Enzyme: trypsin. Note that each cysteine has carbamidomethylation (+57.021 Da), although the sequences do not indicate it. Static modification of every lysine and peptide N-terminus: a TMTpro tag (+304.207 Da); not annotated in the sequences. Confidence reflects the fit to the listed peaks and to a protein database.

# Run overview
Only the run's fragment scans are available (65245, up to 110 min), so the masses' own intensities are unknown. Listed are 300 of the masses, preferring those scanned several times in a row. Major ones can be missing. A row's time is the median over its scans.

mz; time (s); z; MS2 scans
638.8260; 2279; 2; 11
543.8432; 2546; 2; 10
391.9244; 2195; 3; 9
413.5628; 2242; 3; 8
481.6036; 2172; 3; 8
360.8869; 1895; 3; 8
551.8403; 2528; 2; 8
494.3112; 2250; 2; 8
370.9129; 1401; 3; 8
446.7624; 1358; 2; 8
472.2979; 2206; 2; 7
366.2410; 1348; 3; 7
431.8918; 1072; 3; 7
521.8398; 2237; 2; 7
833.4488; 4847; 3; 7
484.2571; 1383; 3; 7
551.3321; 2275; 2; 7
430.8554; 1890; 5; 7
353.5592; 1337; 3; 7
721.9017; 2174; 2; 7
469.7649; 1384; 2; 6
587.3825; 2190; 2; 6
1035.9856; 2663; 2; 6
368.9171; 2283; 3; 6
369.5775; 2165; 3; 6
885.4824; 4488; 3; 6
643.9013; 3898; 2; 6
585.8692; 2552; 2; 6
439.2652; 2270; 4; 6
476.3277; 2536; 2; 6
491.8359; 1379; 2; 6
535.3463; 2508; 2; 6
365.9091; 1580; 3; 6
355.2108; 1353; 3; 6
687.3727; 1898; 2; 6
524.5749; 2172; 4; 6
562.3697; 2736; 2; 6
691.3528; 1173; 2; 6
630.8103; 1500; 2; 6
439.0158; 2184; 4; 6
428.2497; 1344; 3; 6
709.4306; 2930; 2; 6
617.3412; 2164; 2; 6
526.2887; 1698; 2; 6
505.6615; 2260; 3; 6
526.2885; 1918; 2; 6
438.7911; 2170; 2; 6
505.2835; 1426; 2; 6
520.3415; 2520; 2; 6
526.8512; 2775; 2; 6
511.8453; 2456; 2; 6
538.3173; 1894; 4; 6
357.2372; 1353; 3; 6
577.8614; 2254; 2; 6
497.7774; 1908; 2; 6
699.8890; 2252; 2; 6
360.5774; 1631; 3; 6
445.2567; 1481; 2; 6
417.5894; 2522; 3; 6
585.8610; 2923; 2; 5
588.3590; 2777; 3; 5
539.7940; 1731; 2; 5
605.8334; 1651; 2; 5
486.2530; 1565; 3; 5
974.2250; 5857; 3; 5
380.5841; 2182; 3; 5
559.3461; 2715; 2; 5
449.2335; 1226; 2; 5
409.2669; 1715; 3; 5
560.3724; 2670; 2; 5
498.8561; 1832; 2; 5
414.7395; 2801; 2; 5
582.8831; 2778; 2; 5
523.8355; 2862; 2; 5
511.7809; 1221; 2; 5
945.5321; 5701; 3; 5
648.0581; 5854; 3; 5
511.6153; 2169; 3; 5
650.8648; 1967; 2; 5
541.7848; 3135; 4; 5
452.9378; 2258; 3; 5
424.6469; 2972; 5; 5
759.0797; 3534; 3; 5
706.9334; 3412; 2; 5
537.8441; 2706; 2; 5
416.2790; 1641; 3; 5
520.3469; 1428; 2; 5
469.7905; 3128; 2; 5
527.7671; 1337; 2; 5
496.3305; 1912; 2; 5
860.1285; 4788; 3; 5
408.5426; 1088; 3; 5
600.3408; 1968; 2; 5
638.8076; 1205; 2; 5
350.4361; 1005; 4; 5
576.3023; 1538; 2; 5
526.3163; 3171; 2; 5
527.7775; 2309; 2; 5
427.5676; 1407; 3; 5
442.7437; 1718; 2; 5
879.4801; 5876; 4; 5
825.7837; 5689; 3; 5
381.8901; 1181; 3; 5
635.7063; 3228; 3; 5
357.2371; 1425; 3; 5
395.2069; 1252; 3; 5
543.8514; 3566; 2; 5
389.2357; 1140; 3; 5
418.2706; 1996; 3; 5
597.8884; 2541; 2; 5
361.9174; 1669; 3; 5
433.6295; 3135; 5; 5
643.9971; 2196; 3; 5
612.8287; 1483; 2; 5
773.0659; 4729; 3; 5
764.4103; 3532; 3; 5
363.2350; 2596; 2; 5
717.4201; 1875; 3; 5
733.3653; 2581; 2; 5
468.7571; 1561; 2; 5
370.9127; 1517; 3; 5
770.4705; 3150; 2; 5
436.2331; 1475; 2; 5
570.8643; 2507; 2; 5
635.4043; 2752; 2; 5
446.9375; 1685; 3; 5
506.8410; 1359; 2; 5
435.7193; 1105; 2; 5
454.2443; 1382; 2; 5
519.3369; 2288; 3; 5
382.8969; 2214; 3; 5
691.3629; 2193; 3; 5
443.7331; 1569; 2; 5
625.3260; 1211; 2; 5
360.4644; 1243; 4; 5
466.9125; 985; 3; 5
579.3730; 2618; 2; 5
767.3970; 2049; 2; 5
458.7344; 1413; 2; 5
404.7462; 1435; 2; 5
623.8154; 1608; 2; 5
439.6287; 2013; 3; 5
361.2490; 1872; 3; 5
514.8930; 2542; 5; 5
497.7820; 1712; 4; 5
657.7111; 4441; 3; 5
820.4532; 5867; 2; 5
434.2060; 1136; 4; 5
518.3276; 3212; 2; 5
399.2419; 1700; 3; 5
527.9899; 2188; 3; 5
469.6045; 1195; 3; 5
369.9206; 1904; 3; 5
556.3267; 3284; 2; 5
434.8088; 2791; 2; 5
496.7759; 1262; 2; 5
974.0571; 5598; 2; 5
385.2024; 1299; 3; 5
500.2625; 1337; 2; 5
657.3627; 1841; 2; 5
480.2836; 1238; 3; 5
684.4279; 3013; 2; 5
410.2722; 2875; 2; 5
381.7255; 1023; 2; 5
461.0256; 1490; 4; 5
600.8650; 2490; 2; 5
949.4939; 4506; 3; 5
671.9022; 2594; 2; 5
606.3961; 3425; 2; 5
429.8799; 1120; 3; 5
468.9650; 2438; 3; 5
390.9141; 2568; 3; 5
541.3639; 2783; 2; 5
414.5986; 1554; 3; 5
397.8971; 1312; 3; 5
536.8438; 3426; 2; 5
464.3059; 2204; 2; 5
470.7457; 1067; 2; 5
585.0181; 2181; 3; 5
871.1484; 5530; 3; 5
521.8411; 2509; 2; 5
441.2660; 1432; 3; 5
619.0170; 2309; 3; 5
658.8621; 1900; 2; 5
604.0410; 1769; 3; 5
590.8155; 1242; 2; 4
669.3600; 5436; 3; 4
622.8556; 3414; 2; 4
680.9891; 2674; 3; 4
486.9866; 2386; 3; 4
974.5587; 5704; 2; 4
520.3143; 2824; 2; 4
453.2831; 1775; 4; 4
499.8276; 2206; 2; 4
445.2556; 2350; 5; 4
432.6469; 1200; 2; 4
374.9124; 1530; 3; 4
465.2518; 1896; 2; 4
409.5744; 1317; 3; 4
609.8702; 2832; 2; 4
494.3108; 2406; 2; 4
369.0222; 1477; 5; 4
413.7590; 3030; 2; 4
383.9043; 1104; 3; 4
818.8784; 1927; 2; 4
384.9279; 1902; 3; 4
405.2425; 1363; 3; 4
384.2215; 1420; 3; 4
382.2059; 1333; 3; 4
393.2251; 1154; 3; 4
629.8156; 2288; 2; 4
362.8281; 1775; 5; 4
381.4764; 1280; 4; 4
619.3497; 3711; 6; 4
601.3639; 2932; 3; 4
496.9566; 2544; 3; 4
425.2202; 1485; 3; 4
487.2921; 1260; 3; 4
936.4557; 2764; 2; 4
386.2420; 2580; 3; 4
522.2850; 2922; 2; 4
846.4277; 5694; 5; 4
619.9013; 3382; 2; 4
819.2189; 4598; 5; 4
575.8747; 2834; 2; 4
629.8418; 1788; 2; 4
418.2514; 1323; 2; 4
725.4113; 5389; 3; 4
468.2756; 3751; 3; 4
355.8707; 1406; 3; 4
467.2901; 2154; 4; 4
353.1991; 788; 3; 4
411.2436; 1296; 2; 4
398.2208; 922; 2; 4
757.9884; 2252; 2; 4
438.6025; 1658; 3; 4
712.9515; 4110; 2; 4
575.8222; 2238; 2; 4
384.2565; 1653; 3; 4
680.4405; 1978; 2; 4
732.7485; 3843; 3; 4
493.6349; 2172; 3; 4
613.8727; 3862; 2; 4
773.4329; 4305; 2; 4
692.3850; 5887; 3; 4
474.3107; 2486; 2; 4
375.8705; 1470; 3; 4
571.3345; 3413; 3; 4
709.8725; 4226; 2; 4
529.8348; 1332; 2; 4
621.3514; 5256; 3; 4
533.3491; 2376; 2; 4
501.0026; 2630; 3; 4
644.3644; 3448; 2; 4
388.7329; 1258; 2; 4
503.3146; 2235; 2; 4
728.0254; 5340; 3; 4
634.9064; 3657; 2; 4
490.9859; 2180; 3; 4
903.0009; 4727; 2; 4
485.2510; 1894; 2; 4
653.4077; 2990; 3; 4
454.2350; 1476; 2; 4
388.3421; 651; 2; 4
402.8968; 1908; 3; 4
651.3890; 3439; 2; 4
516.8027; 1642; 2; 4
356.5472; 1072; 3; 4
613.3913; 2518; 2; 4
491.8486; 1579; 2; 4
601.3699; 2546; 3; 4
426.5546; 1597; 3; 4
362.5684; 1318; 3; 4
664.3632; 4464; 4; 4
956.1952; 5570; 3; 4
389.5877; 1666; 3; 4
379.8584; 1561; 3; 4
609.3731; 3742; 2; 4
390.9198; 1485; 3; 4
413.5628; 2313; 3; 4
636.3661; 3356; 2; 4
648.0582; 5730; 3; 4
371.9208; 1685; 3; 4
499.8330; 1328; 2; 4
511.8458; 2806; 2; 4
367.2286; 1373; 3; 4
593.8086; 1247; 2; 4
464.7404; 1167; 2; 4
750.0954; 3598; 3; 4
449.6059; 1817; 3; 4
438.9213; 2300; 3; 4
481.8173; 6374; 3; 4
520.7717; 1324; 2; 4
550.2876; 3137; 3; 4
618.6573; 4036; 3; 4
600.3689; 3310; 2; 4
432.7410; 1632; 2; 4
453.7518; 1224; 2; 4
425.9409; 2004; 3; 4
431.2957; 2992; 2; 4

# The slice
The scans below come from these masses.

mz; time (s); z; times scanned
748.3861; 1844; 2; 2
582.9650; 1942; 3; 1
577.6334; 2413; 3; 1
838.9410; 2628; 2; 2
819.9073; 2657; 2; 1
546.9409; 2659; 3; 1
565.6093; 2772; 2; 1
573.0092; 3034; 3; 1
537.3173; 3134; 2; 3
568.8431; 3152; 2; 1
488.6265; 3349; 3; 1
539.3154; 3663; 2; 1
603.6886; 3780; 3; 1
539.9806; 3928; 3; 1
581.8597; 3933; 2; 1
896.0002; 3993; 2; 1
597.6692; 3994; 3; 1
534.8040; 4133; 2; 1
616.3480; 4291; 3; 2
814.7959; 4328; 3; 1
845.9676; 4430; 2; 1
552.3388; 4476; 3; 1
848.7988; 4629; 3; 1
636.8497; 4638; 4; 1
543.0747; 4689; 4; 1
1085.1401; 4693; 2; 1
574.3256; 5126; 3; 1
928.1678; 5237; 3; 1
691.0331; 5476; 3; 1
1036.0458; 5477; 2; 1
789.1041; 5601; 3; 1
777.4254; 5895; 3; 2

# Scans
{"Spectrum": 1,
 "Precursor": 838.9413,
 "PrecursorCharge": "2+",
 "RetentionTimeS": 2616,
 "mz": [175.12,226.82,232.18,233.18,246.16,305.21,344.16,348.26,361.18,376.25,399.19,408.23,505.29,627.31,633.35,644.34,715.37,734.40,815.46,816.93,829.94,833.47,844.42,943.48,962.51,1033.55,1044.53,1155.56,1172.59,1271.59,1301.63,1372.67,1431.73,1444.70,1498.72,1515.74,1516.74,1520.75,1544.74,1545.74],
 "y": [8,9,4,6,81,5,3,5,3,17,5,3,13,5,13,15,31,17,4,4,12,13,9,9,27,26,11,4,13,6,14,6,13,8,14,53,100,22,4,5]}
Candidate peptides:
1. AEQTVEAPSVDAR	99%
Annotation: 175.12: y1+, 246.16: y2+, 361.18: y3+, 644.34: y6+, 715.37: y7+, 844.42: y8+, 943.48: y9+, 1044.53: y10+, 1172.59: y11+, 1301.63: y12+, 376.25: b1+, 505.29: b2+, 633.35: b3+, 734.40: b4+, 833.47: b5+, 962.51: b6+, 1033.55: b7+, 1431.73: b11+, 344.16: y3-NH3+, 627.31: y6-NH3+, 1155.56: y11-NH3+, 815.46: b5-H2O+, 348.26: a1+, 829.94: prec-H2O++, 399.19: int(PSVD), 305.21: intact tag

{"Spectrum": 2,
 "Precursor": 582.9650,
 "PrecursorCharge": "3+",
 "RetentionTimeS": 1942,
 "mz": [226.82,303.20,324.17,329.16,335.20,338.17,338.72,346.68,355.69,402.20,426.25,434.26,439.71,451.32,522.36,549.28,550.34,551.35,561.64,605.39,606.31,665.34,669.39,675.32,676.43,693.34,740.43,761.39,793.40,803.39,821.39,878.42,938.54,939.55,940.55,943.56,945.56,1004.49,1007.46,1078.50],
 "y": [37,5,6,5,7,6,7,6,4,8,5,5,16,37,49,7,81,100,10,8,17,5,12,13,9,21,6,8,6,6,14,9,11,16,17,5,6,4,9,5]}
Candidate peptides:
1. EDGSQGEAM[+15.9949]AK	99%
Annotation: 451.32: y1+, 522.36: y2+, 669.39: y3+, 335.20: y3++, 740.43: y4+, 434.26: b1+, 549.28: b2+, 606.31: b3+, 693.34: b4+, 821.39: b5+, 878.42: b6+, 1007.46: b7+, 1078.50: b8+, 605.39: y3-CH4SO+, 303.20: y3-CH4SO++, 676.43: y4-CH4SO+, 675.32: b4-H2O+, 803.39: b5-H2O+, 665.34: a4+, 793.40: a5+

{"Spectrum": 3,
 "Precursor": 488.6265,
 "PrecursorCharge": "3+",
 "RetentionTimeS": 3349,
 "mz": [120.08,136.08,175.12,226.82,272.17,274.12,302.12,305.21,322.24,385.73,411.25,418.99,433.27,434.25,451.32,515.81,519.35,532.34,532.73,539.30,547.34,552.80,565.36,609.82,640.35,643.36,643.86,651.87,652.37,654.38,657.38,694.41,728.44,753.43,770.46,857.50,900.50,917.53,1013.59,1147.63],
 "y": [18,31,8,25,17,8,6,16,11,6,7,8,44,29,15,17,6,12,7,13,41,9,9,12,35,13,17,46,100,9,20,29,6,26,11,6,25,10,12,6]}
Candidate peptides:
1. EIFLTQRPR	99%
Annotation: 175.12: y1+, 272.17: y2+, 657.38: y5+, 770.46: y6+, 385.73: y6++, 917.53: y7+, 515.81: y8++, 434.25: b1+, 547.34: b2+, 694.41: b3+, 411.25: y3-NH3+, 539.30: y4-NH3+, 640.35: y5-NH3+, 753.43: y6-NH3+, 900.50: y7-NH3+, 1013.59: y8-NH3+, 519.35: a2+, 120.08: imm. F, 305.21: intact tag

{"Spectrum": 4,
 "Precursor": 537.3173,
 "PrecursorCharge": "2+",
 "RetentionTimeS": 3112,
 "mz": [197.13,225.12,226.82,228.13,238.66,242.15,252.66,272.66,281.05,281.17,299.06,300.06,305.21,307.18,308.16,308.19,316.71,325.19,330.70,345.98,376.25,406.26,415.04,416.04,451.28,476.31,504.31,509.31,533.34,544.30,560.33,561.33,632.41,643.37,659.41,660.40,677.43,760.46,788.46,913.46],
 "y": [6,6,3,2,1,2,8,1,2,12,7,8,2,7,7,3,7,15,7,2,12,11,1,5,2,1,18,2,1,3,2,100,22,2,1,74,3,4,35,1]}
Candidate peptides: none found

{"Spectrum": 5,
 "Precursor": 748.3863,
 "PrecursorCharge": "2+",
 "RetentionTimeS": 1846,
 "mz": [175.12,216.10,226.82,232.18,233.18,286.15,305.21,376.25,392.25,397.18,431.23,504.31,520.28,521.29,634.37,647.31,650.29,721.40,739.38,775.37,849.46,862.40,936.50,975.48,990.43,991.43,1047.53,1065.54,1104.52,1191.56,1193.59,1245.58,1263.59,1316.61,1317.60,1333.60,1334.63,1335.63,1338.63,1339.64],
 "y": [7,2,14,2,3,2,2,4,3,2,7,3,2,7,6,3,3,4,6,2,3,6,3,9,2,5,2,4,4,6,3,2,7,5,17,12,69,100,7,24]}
Candidate peptides:
1. SELSQSEQQR	99%
Annotation: 175.12: y1+, 431.23: y3+, 647.31: y5+, 775.37: y6+, 862.40: y7+, 975.48: y8+, 1104.52: y9+, 392.25: b1+, 521.29: b2+, 634.37: b3+, 721.40: b4+, 849.46: b5+, 936.50: b6+, 1065.54: b7+, 1193.59: b8+, 286.15: y2-NH3+, 1047.53: b7-H2O+, 739.38: prec-H2O++, 305.21: intact tag

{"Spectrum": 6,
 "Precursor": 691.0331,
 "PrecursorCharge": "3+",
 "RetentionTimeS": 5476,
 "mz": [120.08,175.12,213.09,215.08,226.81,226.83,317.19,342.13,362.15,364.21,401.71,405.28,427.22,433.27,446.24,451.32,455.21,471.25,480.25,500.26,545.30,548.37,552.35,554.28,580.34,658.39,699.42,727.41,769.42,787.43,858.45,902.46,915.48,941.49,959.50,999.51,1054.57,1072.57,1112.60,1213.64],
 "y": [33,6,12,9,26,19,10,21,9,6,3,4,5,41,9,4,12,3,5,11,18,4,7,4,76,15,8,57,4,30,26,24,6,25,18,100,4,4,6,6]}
Candidate peptides:
1. QFFMTLPDELVEAAR	99%
Annotation: 175.12: y1+, 317.19: y3+, 446.24: y4+, 545.30: y5+, 658.39: y6+, 787.43: y7+, 902.46: y8+, 999.51: y9+, 500.26: y9++, 1112.60: y10+, 1213.64: y11+, 433.27: b1+, 580.34: b2+, 727.41: b3+, 858.45: b4+, 959.50: b5+, 1072.57: b6+, 769.42: y7-H2O+, 941.49: b5-H2O+, 1054.57: b6-H2O+, 405.28: a1+, 552.35: a2+, 699.42: a3+, 213.09: int(PD), 342.13: int(PDE), 427.22: int(TLPD), 455.21: int(LPDE), 471.25: int(ELVE), 554.28: int(PDELV), 120.08: imm. F

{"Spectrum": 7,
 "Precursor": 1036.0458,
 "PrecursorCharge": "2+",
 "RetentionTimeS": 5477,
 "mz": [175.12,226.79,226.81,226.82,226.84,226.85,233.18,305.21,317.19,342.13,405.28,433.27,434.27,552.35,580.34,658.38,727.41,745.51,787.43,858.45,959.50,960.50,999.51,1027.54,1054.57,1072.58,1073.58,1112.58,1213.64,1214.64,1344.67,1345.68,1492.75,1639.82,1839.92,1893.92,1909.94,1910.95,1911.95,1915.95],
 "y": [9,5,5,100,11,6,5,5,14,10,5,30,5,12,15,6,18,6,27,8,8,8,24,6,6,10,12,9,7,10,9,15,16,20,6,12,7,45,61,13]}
Same neutral mass as scan 6, in a different charge state and at about the same time. Shared peaks include scan 6's b6+, y1+, y3+, y6+, y7+, y9+, y10+ and y11+.
Candidate peptides:
1. QFFMTLPDELVEAAR	99%
Annotation: 175.12: y1+, 317.19: y3+, 658.38: y6+, 787.43: y7+, 999.51: y9+, 1112.58: y10+, 1213.64: y11+, 1344.67: y12+, 433.27: b1+, 580.34: b2+, 727.41: b3+, 858.45: b4+, 959.50: b5+, 1072.58: b6+, 1054.57: b6-H2O+, 405.28: a1+, 552.35: a2+, 1027.54: prec-NH3++, 342.13: int(PDE), 305.21: intact tag, 960.50: b5+ isotope, 1073.58: b6+ isotope

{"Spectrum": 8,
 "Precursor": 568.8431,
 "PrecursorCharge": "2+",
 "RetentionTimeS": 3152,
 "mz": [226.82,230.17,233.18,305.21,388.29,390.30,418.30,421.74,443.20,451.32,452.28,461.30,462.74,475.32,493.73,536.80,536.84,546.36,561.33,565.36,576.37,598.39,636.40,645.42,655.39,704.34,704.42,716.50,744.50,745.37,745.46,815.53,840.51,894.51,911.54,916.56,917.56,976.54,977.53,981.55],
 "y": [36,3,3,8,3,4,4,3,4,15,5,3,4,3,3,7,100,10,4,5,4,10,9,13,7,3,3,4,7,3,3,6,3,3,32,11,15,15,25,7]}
Candidate peptides:
1. IGAVVAM[+15.9949]R	90%
Annotation: 418.30: b1+, 475.32: b2+, 546.36: b3+, 645.42: b4+, 744.50: b5+, 815.53: b6+, 655.39: y7-CH4SO+, 390.30: a1+, 716.50: a5+, 536.84: prec-CH4SO++, 305.21: intact tag

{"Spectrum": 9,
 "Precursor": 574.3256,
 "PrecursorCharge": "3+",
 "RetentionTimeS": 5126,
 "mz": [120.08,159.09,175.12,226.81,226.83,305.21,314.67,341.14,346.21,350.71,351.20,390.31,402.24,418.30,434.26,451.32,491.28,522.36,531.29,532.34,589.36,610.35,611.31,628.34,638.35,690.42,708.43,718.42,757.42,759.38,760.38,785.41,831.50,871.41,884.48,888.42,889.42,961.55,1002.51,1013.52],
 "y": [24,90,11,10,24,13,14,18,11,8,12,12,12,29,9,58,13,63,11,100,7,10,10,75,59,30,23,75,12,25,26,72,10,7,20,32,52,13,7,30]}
Candidate peptides:
1. EGFFVEWAK	99%
Annotation: 451.32: y1+, 522.36: y2+, 708.43: y3+, 434.26: b1+, 491.28: b2+, 638.35: b3+, 785.41: b4+, 884.48: b5+, 1013.52: b6+, 690.42: y3-H2O+, 346.21: y3-NH3++, 610.35: a3+, 757.42: a4+, 120.08: imm. F, 159.09: imm. W, 305.21: intact tag
Another precursor seems to contribute: INWLEMPENIR, 3+, precursor 573.65. Ions: 175.12: y1+, 402.24: y3+, 531.29: y4+, 532.34: b2+, 628.34: y5+, 718.42: b3+, 759.38: y6+, 831.50: b4+, 888.42: y7+

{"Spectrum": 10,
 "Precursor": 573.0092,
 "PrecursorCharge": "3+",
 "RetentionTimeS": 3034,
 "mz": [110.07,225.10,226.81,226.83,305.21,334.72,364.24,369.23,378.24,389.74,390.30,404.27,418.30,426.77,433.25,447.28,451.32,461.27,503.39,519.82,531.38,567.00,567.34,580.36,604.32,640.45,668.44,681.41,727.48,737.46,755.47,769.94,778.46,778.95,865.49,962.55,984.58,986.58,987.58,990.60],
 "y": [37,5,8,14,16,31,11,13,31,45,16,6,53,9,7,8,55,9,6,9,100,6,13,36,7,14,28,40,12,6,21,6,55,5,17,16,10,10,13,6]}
Candidate peptides:
1. ILHSPSPTEK	99%
Annotation: 451.32: y1+, 580.36: y2+, 681.41: y3+, 778.46: y4+, 389.74: y4++, 865.49: y5+, 433.25: y5++, 962.55: y6+, 418.30: b1+, 531.38: b2+, 668.44: b3+, 334.72: b3++, 755.47: b4+, 378.24: b4++, 426.77: b5++, 737.46: b4-H2O+, 369.23: b4-H2O++, 461.27: b6-H2O++, 390.30: a1+, 503.39: a2+, 640.45: a3+, 727.48: a4+, 567.00: prec-H2O+++, 225.10: int(HS), 110.07: imm. H, 305.21: intact tag

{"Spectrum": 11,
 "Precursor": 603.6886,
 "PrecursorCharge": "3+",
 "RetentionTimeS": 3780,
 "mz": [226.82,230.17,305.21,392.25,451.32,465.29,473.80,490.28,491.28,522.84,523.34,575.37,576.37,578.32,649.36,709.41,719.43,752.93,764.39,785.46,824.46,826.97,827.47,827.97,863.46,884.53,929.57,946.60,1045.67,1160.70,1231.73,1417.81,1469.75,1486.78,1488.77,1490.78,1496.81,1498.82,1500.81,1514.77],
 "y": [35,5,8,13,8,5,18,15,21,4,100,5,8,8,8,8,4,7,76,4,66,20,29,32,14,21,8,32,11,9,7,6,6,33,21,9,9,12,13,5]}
Candidate peptides:
1. SWADVPLKER	99%
Annotation: 946.60: y5+, 473.80: y5++, 1045.67: y6+, 523.34: y6++, 1160.70: y7+, 1231.73: y8+, 1417.81: y9+, 709.41: y9++, 392.25: b1+, 578.32: b2+, 649.36: b3+, 764.39: b4+, 863.46: b5+, 719.43: y3-NH3+, 929.57: y5-NH3+, 465.29: y5-NH3++, 305.21: intact tag

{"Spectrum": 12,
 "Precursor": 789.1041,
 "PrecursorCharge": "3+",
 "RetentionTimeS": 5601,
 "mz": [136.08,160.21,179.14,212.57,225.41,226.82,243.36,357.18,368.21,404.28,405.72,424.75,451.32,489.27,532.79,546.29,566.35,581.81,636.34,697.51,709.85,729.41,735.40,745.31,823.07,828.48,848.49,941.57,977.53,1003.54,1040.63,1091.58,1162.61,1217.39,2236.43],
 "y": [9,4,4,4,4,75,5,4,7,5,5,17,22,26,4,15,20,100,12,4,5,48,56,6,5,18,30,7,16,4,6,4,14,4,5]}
Candidate peptides:
1. MEAVLENAYVLVYDK	99%
Annotation: 451.32: y1+, 566.35: y2+, 729.41: y3+, 828.48: y4+, 941.57: y5+, 1040.63: y6+, 636.34: b3+, 735.40: b4+, 848.49: b5+, 977.53: b6+, 1091.58: b7+, 1162.61: b8+, 357.18: int(LEN), 136.08: imm. Y

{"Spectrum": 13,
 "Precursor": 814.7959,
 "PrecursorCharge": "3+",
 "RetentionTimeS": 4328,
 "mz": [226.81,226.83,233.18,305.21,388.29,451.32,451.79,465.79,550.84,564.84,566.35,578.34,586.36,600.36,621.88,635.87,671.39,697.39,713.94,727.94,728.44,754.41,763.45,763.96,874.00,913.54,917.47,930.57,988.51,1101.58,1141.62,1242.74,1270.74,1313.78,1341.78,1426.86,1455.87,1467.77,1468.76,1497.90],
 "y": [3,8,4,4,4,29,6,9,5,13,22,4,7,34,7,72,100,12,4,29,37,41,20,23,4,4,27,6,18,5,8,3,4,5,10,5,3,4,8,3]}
Candidate peptides:
1. RIINEPTAAALAYGMDK	99%
Annotation: 451.32: y1+, 566.35: y2+, 697.39: y3+, 754.41: y4+, 917.47: y5+, 988.51: y6+, 1101.58: y7+, 930.57: b5+, 465.79: b5++, 564.84: b7++, 600.36: b8++, 1270.74: b9+, 635.87: b9++, 1341.78: b10+, 671.39: b10++, 727.94: b11++, 763.45: b12++, 913.54: b5-NH3+, 1313.78: a10+, 305.21: intact tag, 728.44: b11++ isotope, 763.96: b12++ isotope

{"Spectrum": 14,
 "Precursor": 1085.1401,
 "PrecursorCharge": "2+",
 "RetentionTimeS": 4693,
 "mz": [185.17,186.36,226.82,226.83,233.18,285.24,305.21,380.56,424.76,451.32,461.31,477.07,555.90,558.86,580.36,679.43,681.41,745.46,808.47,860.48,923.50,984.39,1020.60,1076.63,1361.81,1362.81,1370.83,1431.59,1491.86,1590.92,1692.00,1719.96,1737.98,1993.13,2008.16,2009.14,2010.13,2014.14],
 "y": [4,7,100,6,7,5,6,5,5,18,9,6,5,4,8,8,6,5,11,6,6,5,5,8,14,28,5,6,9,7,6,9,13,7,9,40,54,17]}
Candidate peptides:
1. RPYSVILLDEVEK	85%
2. RPYVSILLDEVEK	10%
Two adjacent residues could be the other way round.
Annotation (best match): 451.32: y1+, 580.36: y2+, 679.43: y3+, 923.50: y5+, 461.31: b1+, 1361.81: b9+, 681.41: b9++, 1076.63: prec-NH3++, 305.21: intact tag

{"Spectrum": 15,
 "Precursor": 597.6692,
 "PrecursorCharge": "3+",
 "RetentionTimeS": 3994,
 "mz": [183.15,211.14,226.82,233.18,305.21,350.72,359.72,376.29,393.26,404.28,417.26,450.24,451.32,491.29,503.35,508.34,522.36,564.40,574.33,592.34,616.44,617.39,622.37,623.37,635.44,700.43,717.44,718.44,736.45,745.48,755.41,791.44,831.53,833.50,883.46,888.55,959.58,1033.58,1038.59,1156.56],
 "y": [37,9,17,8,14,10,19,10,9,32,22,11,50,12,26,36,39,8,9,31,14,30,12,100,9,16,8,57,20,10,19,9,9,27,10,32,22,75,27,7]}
Candidate peptides:
1. WTYQGTDLAK	99%
Annotation: 451.32: y1+, 522.36: y2+, 635.44: y3+, 491.29: b1+, 592.34: b2+, 755.41: b3+, 883.46: b4+, 1156.56: b7+, 833.50: y5-H2O+, 417.26: y5-H2O++, 574.33: b2-H2O+, 305.21: intact tag
Another precursor seems to contribute: VVNTLGAPIDGK, 3+, precursor 598.03. Ions: 503.35: b2+, 508.34: y2+, 617.39: b3+, 623.37: y3+, 718.44: b4+, 736.45: y4+, 831.53: b5+, 888.55: b6+, 959.58: b7+

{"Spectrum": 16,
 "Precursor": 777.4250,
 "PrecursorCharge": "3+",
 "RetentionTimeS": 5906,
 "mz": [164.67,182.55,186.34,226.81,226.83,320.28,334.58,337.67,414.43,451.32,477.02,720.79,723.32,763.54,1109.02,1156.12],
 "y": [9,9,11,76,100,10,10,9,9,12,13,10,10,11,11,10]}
Candidate peptides: none found

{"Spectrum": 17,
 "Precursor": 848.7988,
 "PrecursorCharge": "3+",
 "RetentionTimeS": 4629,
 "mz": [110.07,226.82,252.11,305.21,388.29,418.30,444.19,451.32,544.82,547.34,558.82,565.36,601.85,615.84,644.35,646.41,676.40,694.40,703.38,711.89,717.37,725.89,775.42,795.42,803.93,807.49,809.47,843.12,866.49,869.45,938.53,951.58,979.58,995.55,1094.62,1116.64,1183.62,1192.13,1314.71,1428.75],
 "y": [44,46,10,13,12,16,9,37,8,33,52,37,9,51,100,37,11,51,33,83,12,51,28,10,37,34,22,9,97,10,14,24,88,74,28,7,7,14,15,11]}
Candidate peptides:
1. LEVYGIHNGYVGMIENK	99%
Annotation: 451.32: y1+, 565.36: y2+, 694.40: y3+, 807.49: y4+, 938.53: y5+, 995.55: y6+, 1094.62: y7+, 1314.71: y9+, 1428.75: y10+, 418.30: b1+, 547.34: b2+, 646.41: b3+, 809.47: b4+, 866.49: b5+, 979.58: b6+, 1116.64: b7+, 558.82: b7++, 615.84: b8++, 644.35: b9++, 725.89: b10++, 775.42: b11++, 803.93: b12++, 869.45: b13++, 676.40: y3-H2O+, 717.37: b10-NH3++, 795.42: b12-NH3++, 951.58: a6+, 843.12: prec-NH3+++, 252.11: int(HN), 110.07: imm. H, 305.21: intact tag

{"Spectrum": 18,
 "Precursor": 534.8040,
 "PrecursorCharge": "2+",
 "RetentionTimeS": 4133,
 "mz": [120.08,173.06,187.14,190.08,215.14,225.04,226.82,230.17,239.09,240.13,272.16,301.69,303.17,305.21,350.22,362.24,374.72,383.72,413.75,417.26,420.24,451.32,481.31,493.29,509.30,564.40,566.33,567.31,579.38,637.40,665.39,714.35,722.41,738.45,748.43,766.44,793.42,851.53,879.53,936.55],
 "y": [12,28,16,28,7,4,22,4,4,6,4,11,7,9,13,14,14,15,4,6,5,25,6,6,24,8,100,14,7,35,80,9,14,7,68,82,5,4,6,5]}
Candidate peptides:
1. GFGVTLGN	99%
Annotation: 190.08: y2+, 303.17: y3+, 362.24: b1+, 509.30: b2+, 566.33: b3+, 665.39: b4+, 766.44: b5+, 879.53: b6+, 936.55: b7+, 173.06: y2-NH3+, 748.43: b5-H2O+, 481.31: a2+, 637.40: a4+, 738.45: a5+, 851.53: a6+, 187.14: int(TL-CO), 215.14: int(TL), 272.16: int(TLG), 120.08: imm. F, 305.21: intact tag

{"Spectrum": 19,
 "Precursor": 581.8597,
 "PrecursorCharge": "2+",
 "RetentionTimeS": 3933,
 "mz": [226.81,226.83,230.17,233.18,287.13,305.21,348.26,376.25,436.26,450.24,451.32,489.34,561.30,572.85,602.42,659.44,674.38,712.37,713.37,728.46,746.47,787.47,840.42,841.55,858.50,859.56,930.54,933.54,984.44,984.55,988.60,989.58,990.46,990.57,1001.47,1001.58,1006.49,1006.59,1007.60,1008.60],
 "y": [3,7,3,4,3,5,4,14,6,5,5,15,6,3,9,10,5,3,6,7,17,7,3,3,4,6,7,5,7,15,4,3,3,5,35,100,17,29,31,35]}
Candidate peptides:
1. AILGSLER	99%
Annotation: 561.30: y5+, 674.38: y6+, 787.47: y7+, 376.25: b1+, 489.34: b2+, 602.42: b3+, 659.44: b4+, 746.47: b5+, 859.56: b6+, 988.60: b7+, 287.13: y2-NH3+, 728.46: b5-H2O+, 841.55: b6-H2O+, 348.26: a1+, 572.85: prec-H2O++, 305.21: intact tag

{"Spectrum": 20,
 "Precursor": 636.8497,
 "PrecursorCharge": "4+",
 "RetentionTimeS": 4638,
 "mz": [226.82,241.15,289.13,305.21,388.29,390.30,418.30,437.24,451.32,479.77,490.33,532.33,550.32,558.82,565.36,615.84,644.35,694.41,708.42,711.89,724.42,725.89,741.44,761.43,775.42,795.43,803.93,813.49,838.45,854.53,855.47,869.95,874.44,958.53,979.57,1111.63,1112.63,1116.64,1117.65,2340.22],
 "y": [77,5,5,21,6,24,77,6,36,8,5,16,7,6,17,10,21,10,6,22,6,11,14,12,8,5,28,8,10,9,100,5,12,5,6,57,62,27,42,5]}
The same neutral mass as scan 17, at another charge and at about the same time. Shared peaks include that scan's b8++, b9++, b10++, b11++, b12++, y1+, y2+ and y3+.
Candidate peptides:
1. LEVYGIHNGYVGMIENK	99%
Annotation: 451.32: y1+, 565.36: y2+, 694.41: y3+, 418.30: b1+, 979.57: b6+, 1116.64: b7+, 558.82: b7++, 615.84: b8++, 644.35: b9++, 725.89: b10++, 775.42: b11++, 803.93: b12++, 390.30: a1+, 305.21: intact tag

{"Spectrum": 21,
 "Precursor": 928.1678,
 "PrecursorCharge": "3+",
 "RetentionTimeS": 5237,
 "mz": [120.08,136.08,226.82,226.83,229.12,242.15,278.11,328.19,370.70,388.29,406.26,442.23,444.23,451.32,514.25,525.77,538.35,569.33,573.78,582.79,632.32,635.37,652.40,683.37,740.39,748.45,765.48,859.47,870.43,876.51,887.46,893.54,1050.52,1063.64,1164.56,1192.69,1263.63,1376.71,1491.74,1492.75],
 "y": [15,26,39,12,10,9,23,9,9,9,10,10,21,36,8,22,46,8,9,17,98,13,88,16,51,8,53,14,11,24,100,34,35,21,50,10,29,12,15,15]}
Candidate peptides:
1. TYNGFYNVLDVEGIQLNSK	99%
Annotation: 451.32: y1+, 538.35: y2+, 652.40: y3+, 765.48: y4+, 893.54: y5+, 1063.64: y7+, 1192.69: y8+, 406.26: b1+, 569.33: b2+, 683.37: b3+, 740.39: b4+, 887.46: b5+, 1050.52: b6+, 1164.56: b7+, 1263.63: b8+, 1376.71: b9+, 1491.74: b10+, 635.37: y3-NH3+, 748.45: y4-NH3+, 876.51: y5-NH3+, 870.43: b5-NH3+, 229.12: int(LD), 242.15: int(IQ), 278.11: int(YN), 328.19: int(VLD), 442.23: int(NVLD), 120.08: imm. F, 136.08: imm. Y, 1492.75: b10+ isotope

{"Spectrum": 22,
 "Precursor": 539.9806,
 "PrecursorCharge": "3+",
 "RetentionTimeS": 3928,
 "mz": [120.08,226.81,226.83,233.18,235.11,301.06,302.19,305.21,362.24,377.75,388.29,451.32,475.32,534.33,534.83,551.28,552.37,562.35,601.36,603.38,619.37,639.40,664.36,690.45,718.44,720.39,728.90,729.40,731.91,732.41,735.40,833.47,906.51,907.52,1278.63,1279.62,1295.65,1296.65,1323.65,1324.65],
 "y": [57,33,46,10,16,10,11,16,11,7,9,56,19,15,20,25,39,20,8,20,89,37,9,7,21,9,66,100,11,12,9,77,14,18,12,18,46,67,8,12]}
Candidate peptides:
1. MDLAEFKR	75%
2. MDIAEFKR	15%
Leucine and isoleucine cannot be told apart here.
Annotation (best match): 377.75: y3++, 534.33: y6++, 551.28: b2+, 664.36: b3+, 735.40: b4+, 120.08: imm. F, 305.21: intact tag

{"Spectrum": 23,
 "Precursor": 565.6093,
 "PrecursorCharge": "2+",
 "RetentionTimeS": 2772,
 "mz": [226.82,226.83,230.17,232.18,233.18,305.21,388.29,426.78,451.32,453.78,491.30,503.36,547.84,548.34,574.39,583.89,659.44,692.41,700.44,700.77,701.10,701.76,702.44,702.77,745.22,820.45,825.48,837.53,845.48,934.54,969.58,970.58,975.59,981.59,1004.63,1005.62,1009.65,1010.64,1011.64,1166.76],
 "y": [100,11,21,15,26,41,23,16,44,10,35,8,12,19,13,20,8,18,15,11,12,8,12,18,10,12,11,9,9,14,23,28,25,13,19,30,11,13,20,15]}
Candidate peptides: unidentified

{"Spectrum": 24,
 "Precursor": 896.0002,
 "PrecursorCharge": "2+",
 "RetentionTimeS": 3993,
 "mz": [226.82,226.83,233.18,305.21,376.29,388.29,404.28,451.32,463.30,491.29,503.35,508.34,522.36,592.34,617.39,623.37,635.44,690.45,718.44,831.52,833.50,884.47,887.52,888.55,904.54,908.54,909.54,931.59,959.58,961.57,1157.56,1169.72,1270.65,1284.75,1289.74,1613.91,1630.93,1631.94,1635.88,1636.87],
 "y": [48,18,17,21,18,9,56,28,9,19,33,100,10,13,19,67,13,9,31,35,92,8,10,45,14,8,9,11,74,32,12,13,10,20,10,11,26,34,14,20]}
Same neutral mass as scan 15, in a different charge state and at about the same time. Recurring here: scan 15's b1+, b2+, y1+, y2+ and y3+.
Candidate peptides:
1. WTYQGTDLAK	99%
Annotation: 451.32: y1+, 522.36: y2+, 635.44: y3+, 908.54: y6+, 491.29: b1+, 592.34: b2+, 833.50: y5-H2O+, 463.30: a1+, 305.21: intact tag, 909.54: y6+ isotope
Another precursor seems to contribute: VVNTLGAPIDGK, 2+, precursor 896.54. Ions: 503.35: b2+, 508.34: y2+, 617.39: b3+, 623.37: y3+, 718.44: b4+, 831.52: b5+, 888.55: b6+, 904.54: y6+, 959.58: b7+, 961.57: y7+, 1169.72: b9+, 1284.75: b10+, 1289.74: y10+

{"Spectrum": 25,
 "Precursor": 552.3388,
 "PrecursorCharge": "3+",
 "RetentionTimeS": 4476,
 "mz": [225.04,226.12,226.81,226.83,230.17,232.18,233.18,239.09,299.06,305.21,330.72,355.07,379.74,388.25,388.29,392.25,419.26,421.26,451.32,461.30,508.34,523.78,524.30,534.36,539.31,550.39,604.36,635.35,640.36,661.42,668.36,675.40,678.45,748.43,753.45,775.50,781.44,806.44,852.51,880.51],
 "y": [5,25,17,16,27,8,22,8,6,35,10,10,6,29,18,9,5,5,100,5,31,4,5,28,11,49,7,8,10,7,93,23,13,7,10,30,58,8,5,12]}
Candidate peptides:
1. SFEIVPQVK	99%
Annotation: 451.32: y1+, 550.39: y2+, 678.45: y3+, 775.50: y4+, 388.25: y4++, 392.25: b1+, 539.31: b2+, 668.36: b3+, 781.44: b4+, 880.51: b5+, 661.42: y3-NH3+, 379.74: y4-NH3++, 640.36: a3+, 753.45: a4+, 852.51: a5+, 226.12: int(PQ), 305.21: intact tag

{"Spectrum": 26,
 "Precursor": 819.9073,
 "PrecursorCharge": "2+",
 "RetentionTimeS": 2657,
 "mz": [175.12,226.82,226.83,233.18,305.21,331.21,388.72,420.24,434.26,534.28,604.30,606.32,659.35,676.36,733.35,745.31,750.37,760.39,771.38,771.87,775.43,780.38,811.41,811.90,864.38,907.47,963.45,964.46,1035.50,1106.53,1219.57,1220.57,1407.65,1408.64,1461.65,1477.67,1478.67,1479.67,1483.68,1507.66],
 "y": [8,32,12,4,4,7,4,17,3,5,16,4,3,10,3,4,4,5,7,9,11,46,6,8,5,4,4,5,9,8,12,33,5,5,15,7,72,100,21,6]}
Candidate peptides:
1. DNAAVMEGSEVGR	99%
Annotation: 175.12: y1+, 331.21: y3+, 604.30: y6+, 733.35: y7+, 864.38: y8+, 963.45: y9+, 1219.57: y12+, 420.24: b1+, 534.28: b2+, 676.36: b4+, 775.43: b5+, 1035.50: b7+, 305.21: intact tag, 964.46: y9+ isotope

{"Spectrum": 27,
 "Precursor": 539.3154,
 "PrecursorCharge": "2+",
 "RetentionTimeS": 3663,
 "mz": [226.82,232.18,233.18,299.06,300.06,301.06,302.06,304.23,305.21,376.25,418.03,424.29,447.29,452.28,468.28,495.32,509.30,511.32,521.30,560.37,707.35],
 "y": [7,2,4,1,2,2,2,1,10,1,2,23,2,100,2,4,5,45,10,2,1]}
Candidate peptides:
1. AALVEDR	15%
2. AAIVEDR	15%
3. anything else	70%
Leucine and isoleucine cannot be told apart here.
Annotation (best match): 376.25: b1+, 447.29: b2+, 560.37: b3+, 305.21: intact tag

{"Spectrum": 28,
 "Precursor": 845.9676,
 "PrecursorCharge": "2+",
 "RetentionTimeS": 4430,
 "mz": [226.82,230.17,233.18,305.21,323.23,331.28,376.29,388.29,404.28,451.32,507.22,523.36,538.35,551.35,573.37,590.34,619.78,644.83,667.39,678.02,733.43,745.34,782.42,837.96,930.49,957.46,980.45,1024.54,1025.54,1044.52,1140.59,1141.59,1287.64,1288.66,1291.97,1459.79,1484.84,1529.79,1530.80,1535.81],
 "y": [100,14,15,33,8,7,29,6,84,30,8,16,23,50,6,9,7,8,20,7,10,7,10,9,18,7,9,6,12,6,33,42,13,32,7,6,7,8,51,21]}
Candidate peptides:
1. VFPNFDESK	99%
Annotation: 451.32: y1+, 538.35: y2+, 667.39: y3+, 782.42: y4+, 1140.59: y7+, 1287.64: y8+, 404.28: b1+, 551.35: b2+, 1024.54: b6+, 376.29: a1+, 523.36: a2+, 305.21: intact tag, 1141.59: y7+ isotope

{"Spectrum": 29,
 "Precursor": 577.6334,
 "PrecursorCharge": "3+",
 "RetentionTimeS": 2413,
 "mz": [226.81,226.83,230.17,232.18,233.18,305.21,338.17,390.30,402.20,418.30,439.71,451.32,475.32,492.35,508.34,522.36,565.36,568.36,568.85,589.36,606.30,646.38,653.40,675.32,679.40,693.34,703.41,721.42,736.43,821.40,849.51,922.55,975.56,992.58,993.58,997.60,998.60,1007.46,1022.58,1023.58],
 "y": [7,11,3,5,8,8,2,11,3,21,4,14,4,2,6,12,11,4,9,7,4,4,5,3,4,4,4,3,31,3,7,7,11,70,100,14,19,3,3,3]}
Compared with scan 2, this peptide measures about 15.99 Da lighter. Recurring here: that scan's b3+, b4+, b5+, b7+, y1+ and y2+. Moved by the same mass: that scan's y3+ to 653.40.
Candidate peptides:
1. EDGSQGEAMAK	90%
Annotation: 451.32: y1+, 522.36: y2+, 653.40: y3+, 606.30: b3+, 693.34: b4+, 821.40: b5+, 1007.46: b7+, 675.32: b4-H2O+, 305.21: intact tag

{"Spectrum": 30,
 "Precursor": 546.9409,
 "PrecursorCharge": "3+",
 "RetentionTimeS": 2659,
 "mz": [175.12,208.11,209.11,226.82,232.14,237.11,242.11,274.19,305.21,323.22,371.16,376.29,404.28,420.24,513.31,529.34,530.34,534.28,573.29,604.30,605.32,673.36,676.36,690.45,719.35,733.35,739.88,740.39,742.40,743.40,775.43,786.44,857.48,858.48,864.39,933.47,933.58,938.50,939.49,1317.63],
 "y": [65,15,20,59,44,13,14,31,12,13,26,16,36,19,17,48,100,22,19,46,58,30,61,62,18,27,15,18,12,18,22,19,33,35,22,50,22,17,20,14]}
Same neutral mass as scan 26, in a different charge state and at about the same time. Shared peaks include that scan's b1+, b2+, b4+, b5+, y1+, y6+, y7+ and y8+.
Candidate peptides:
1. DNAAVMEGSEVGR	99%
Annotation: 175.12: y1+, 232.14: y2+, 604.30: y6+, 733.35: y7+, 864.39: y8+, 420.24: b1+, 534.28: b2+, 605.32: b3+, 676.36: b4+, 775.43: b5+, 305.21: intact tag

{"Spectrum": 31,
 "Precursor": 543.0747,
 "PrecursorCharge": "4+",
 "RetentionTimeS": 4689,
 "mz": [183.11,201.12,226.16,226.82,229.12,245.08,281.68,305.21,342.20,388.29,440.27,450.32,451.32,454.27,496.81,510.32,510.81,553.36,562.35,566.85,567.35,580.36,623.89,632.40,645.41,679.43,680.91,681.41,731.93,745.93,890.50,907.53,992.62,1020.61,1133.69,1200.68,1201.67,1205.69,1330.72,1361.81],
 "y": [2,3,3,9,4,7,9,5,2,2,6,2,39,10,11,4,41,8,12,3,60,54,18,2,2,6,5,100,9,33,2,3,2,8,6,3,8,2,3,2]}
Same neutral mass as scan 14, in a different charge state and at about the same time. Recurring here: that scan's b9+, b9++, y1+, y2+ and y3+.
Candidate peptides:
1. RPYSVILLDEVEK	95%
Annotation: 451.32: y1+, 226.16: y1++, 580.36: y2+, 679.43: y3+, 907.53: b5+, 454.27: b5++, 1020.61: b6+, 510.81: b6++, 1133.69: b7+, 567.35: b7++, 623.89: b8++, 1361.81: b9+, 681.41: b9++, 745.93: b10++, 562.35: y2-H2O+, 281.68: y2-H2O++, 890.50: b5-NH3+, 992.62: a6+, 201.12: int(LD-CO), 229.12: int(LD), 245.08: int(DE), 342.20: int(LLD), 305.21: intact tag

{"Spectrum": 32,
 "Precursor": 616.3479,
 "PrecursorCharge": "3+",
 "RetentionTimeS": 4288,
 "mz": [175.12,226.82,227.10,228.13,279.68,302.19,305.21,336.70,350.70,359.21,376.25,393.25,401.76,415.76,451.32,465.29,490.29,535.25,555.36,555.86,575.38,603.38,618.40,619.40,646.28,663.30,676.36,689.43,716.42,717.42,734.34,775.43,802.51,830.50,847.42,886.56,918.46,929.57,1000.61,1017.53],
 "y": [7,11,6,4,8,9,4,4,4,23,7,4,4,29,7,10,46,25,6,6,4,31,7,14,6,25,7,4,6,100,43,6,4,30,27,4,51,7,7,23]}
Candidate peptides:
1. ANINIVAIAQGSSER	99%
Annotation: 175.12: y1+, 535.25: y5+, 663.30: y6+, 734.34: y7+, 847.42: y8+, 918.46: y9+, 1017.53: y10+, 376.25: b1+, 490.29: b2+, 603.38: b3+, 717.42: b4+, 830.50: b5+, 929.57: b6+, 1000.61: b7+, 646.28: y6-NH3+, 575.38: a3+, 689.43: a4+, 802.51: a5+, 228.13: int(NI), 305.21: intact tag

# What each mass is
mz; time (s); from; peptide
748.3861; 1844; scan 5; SELSQSEQQR
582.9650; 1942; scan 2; EDGSQGEAM[+15.9949]AK
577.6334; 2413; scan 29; EDGSQGEAMAK
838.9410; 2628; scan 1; AEQTVEAPSVDAR
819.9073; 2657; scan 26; DNAAVMEGSEVGR
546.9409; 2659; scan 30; DNAAVMEGSEVGR
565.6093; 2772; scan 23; no label
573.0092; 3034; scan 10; ILHSPSPTEK
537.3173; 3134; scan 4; no label
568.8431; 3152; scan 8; IGAVVAM[+15.9949]R
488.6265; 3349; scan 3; EIFLTQRPR
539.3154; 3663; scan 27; AALVEDR (only a guess)
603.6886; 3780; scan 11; SWADVPLKER
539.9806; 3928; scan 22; MDLAEFKR (I or L uncertain)
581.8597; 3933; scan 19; AILGSLER
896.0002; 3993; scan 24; WTYQGTDLAK
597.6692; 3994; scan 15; WTYQGTDLAK
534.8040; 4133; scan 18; GFGVTLGN
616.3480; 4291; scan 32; ANINIVAIAQGSSER
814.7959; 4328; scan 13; RIINEPTAAALAYGMDK
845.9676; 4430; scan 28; VFPNFDESK
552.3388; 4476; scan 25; SFEIVPQVK
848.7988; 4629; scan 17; LEVYGIHNGYVGMIENK
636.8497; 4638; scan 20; LEVYGIHNGYVGMIENK
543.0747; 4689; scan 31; RPYSVILLDEVEK
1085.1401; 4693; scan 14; RPYSVILLDEVEK
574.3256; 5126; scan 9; EGFFVEWAK
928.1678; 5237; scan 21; TYNGFYNVLDVEGIQLNSK
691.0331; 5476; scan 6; QFFMTLPDELVEAAR
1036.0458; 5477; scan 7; QFFMTLPDELVEAAR
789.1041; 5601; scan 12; MEAVLENAYVLVYDK
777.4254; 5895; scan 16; no label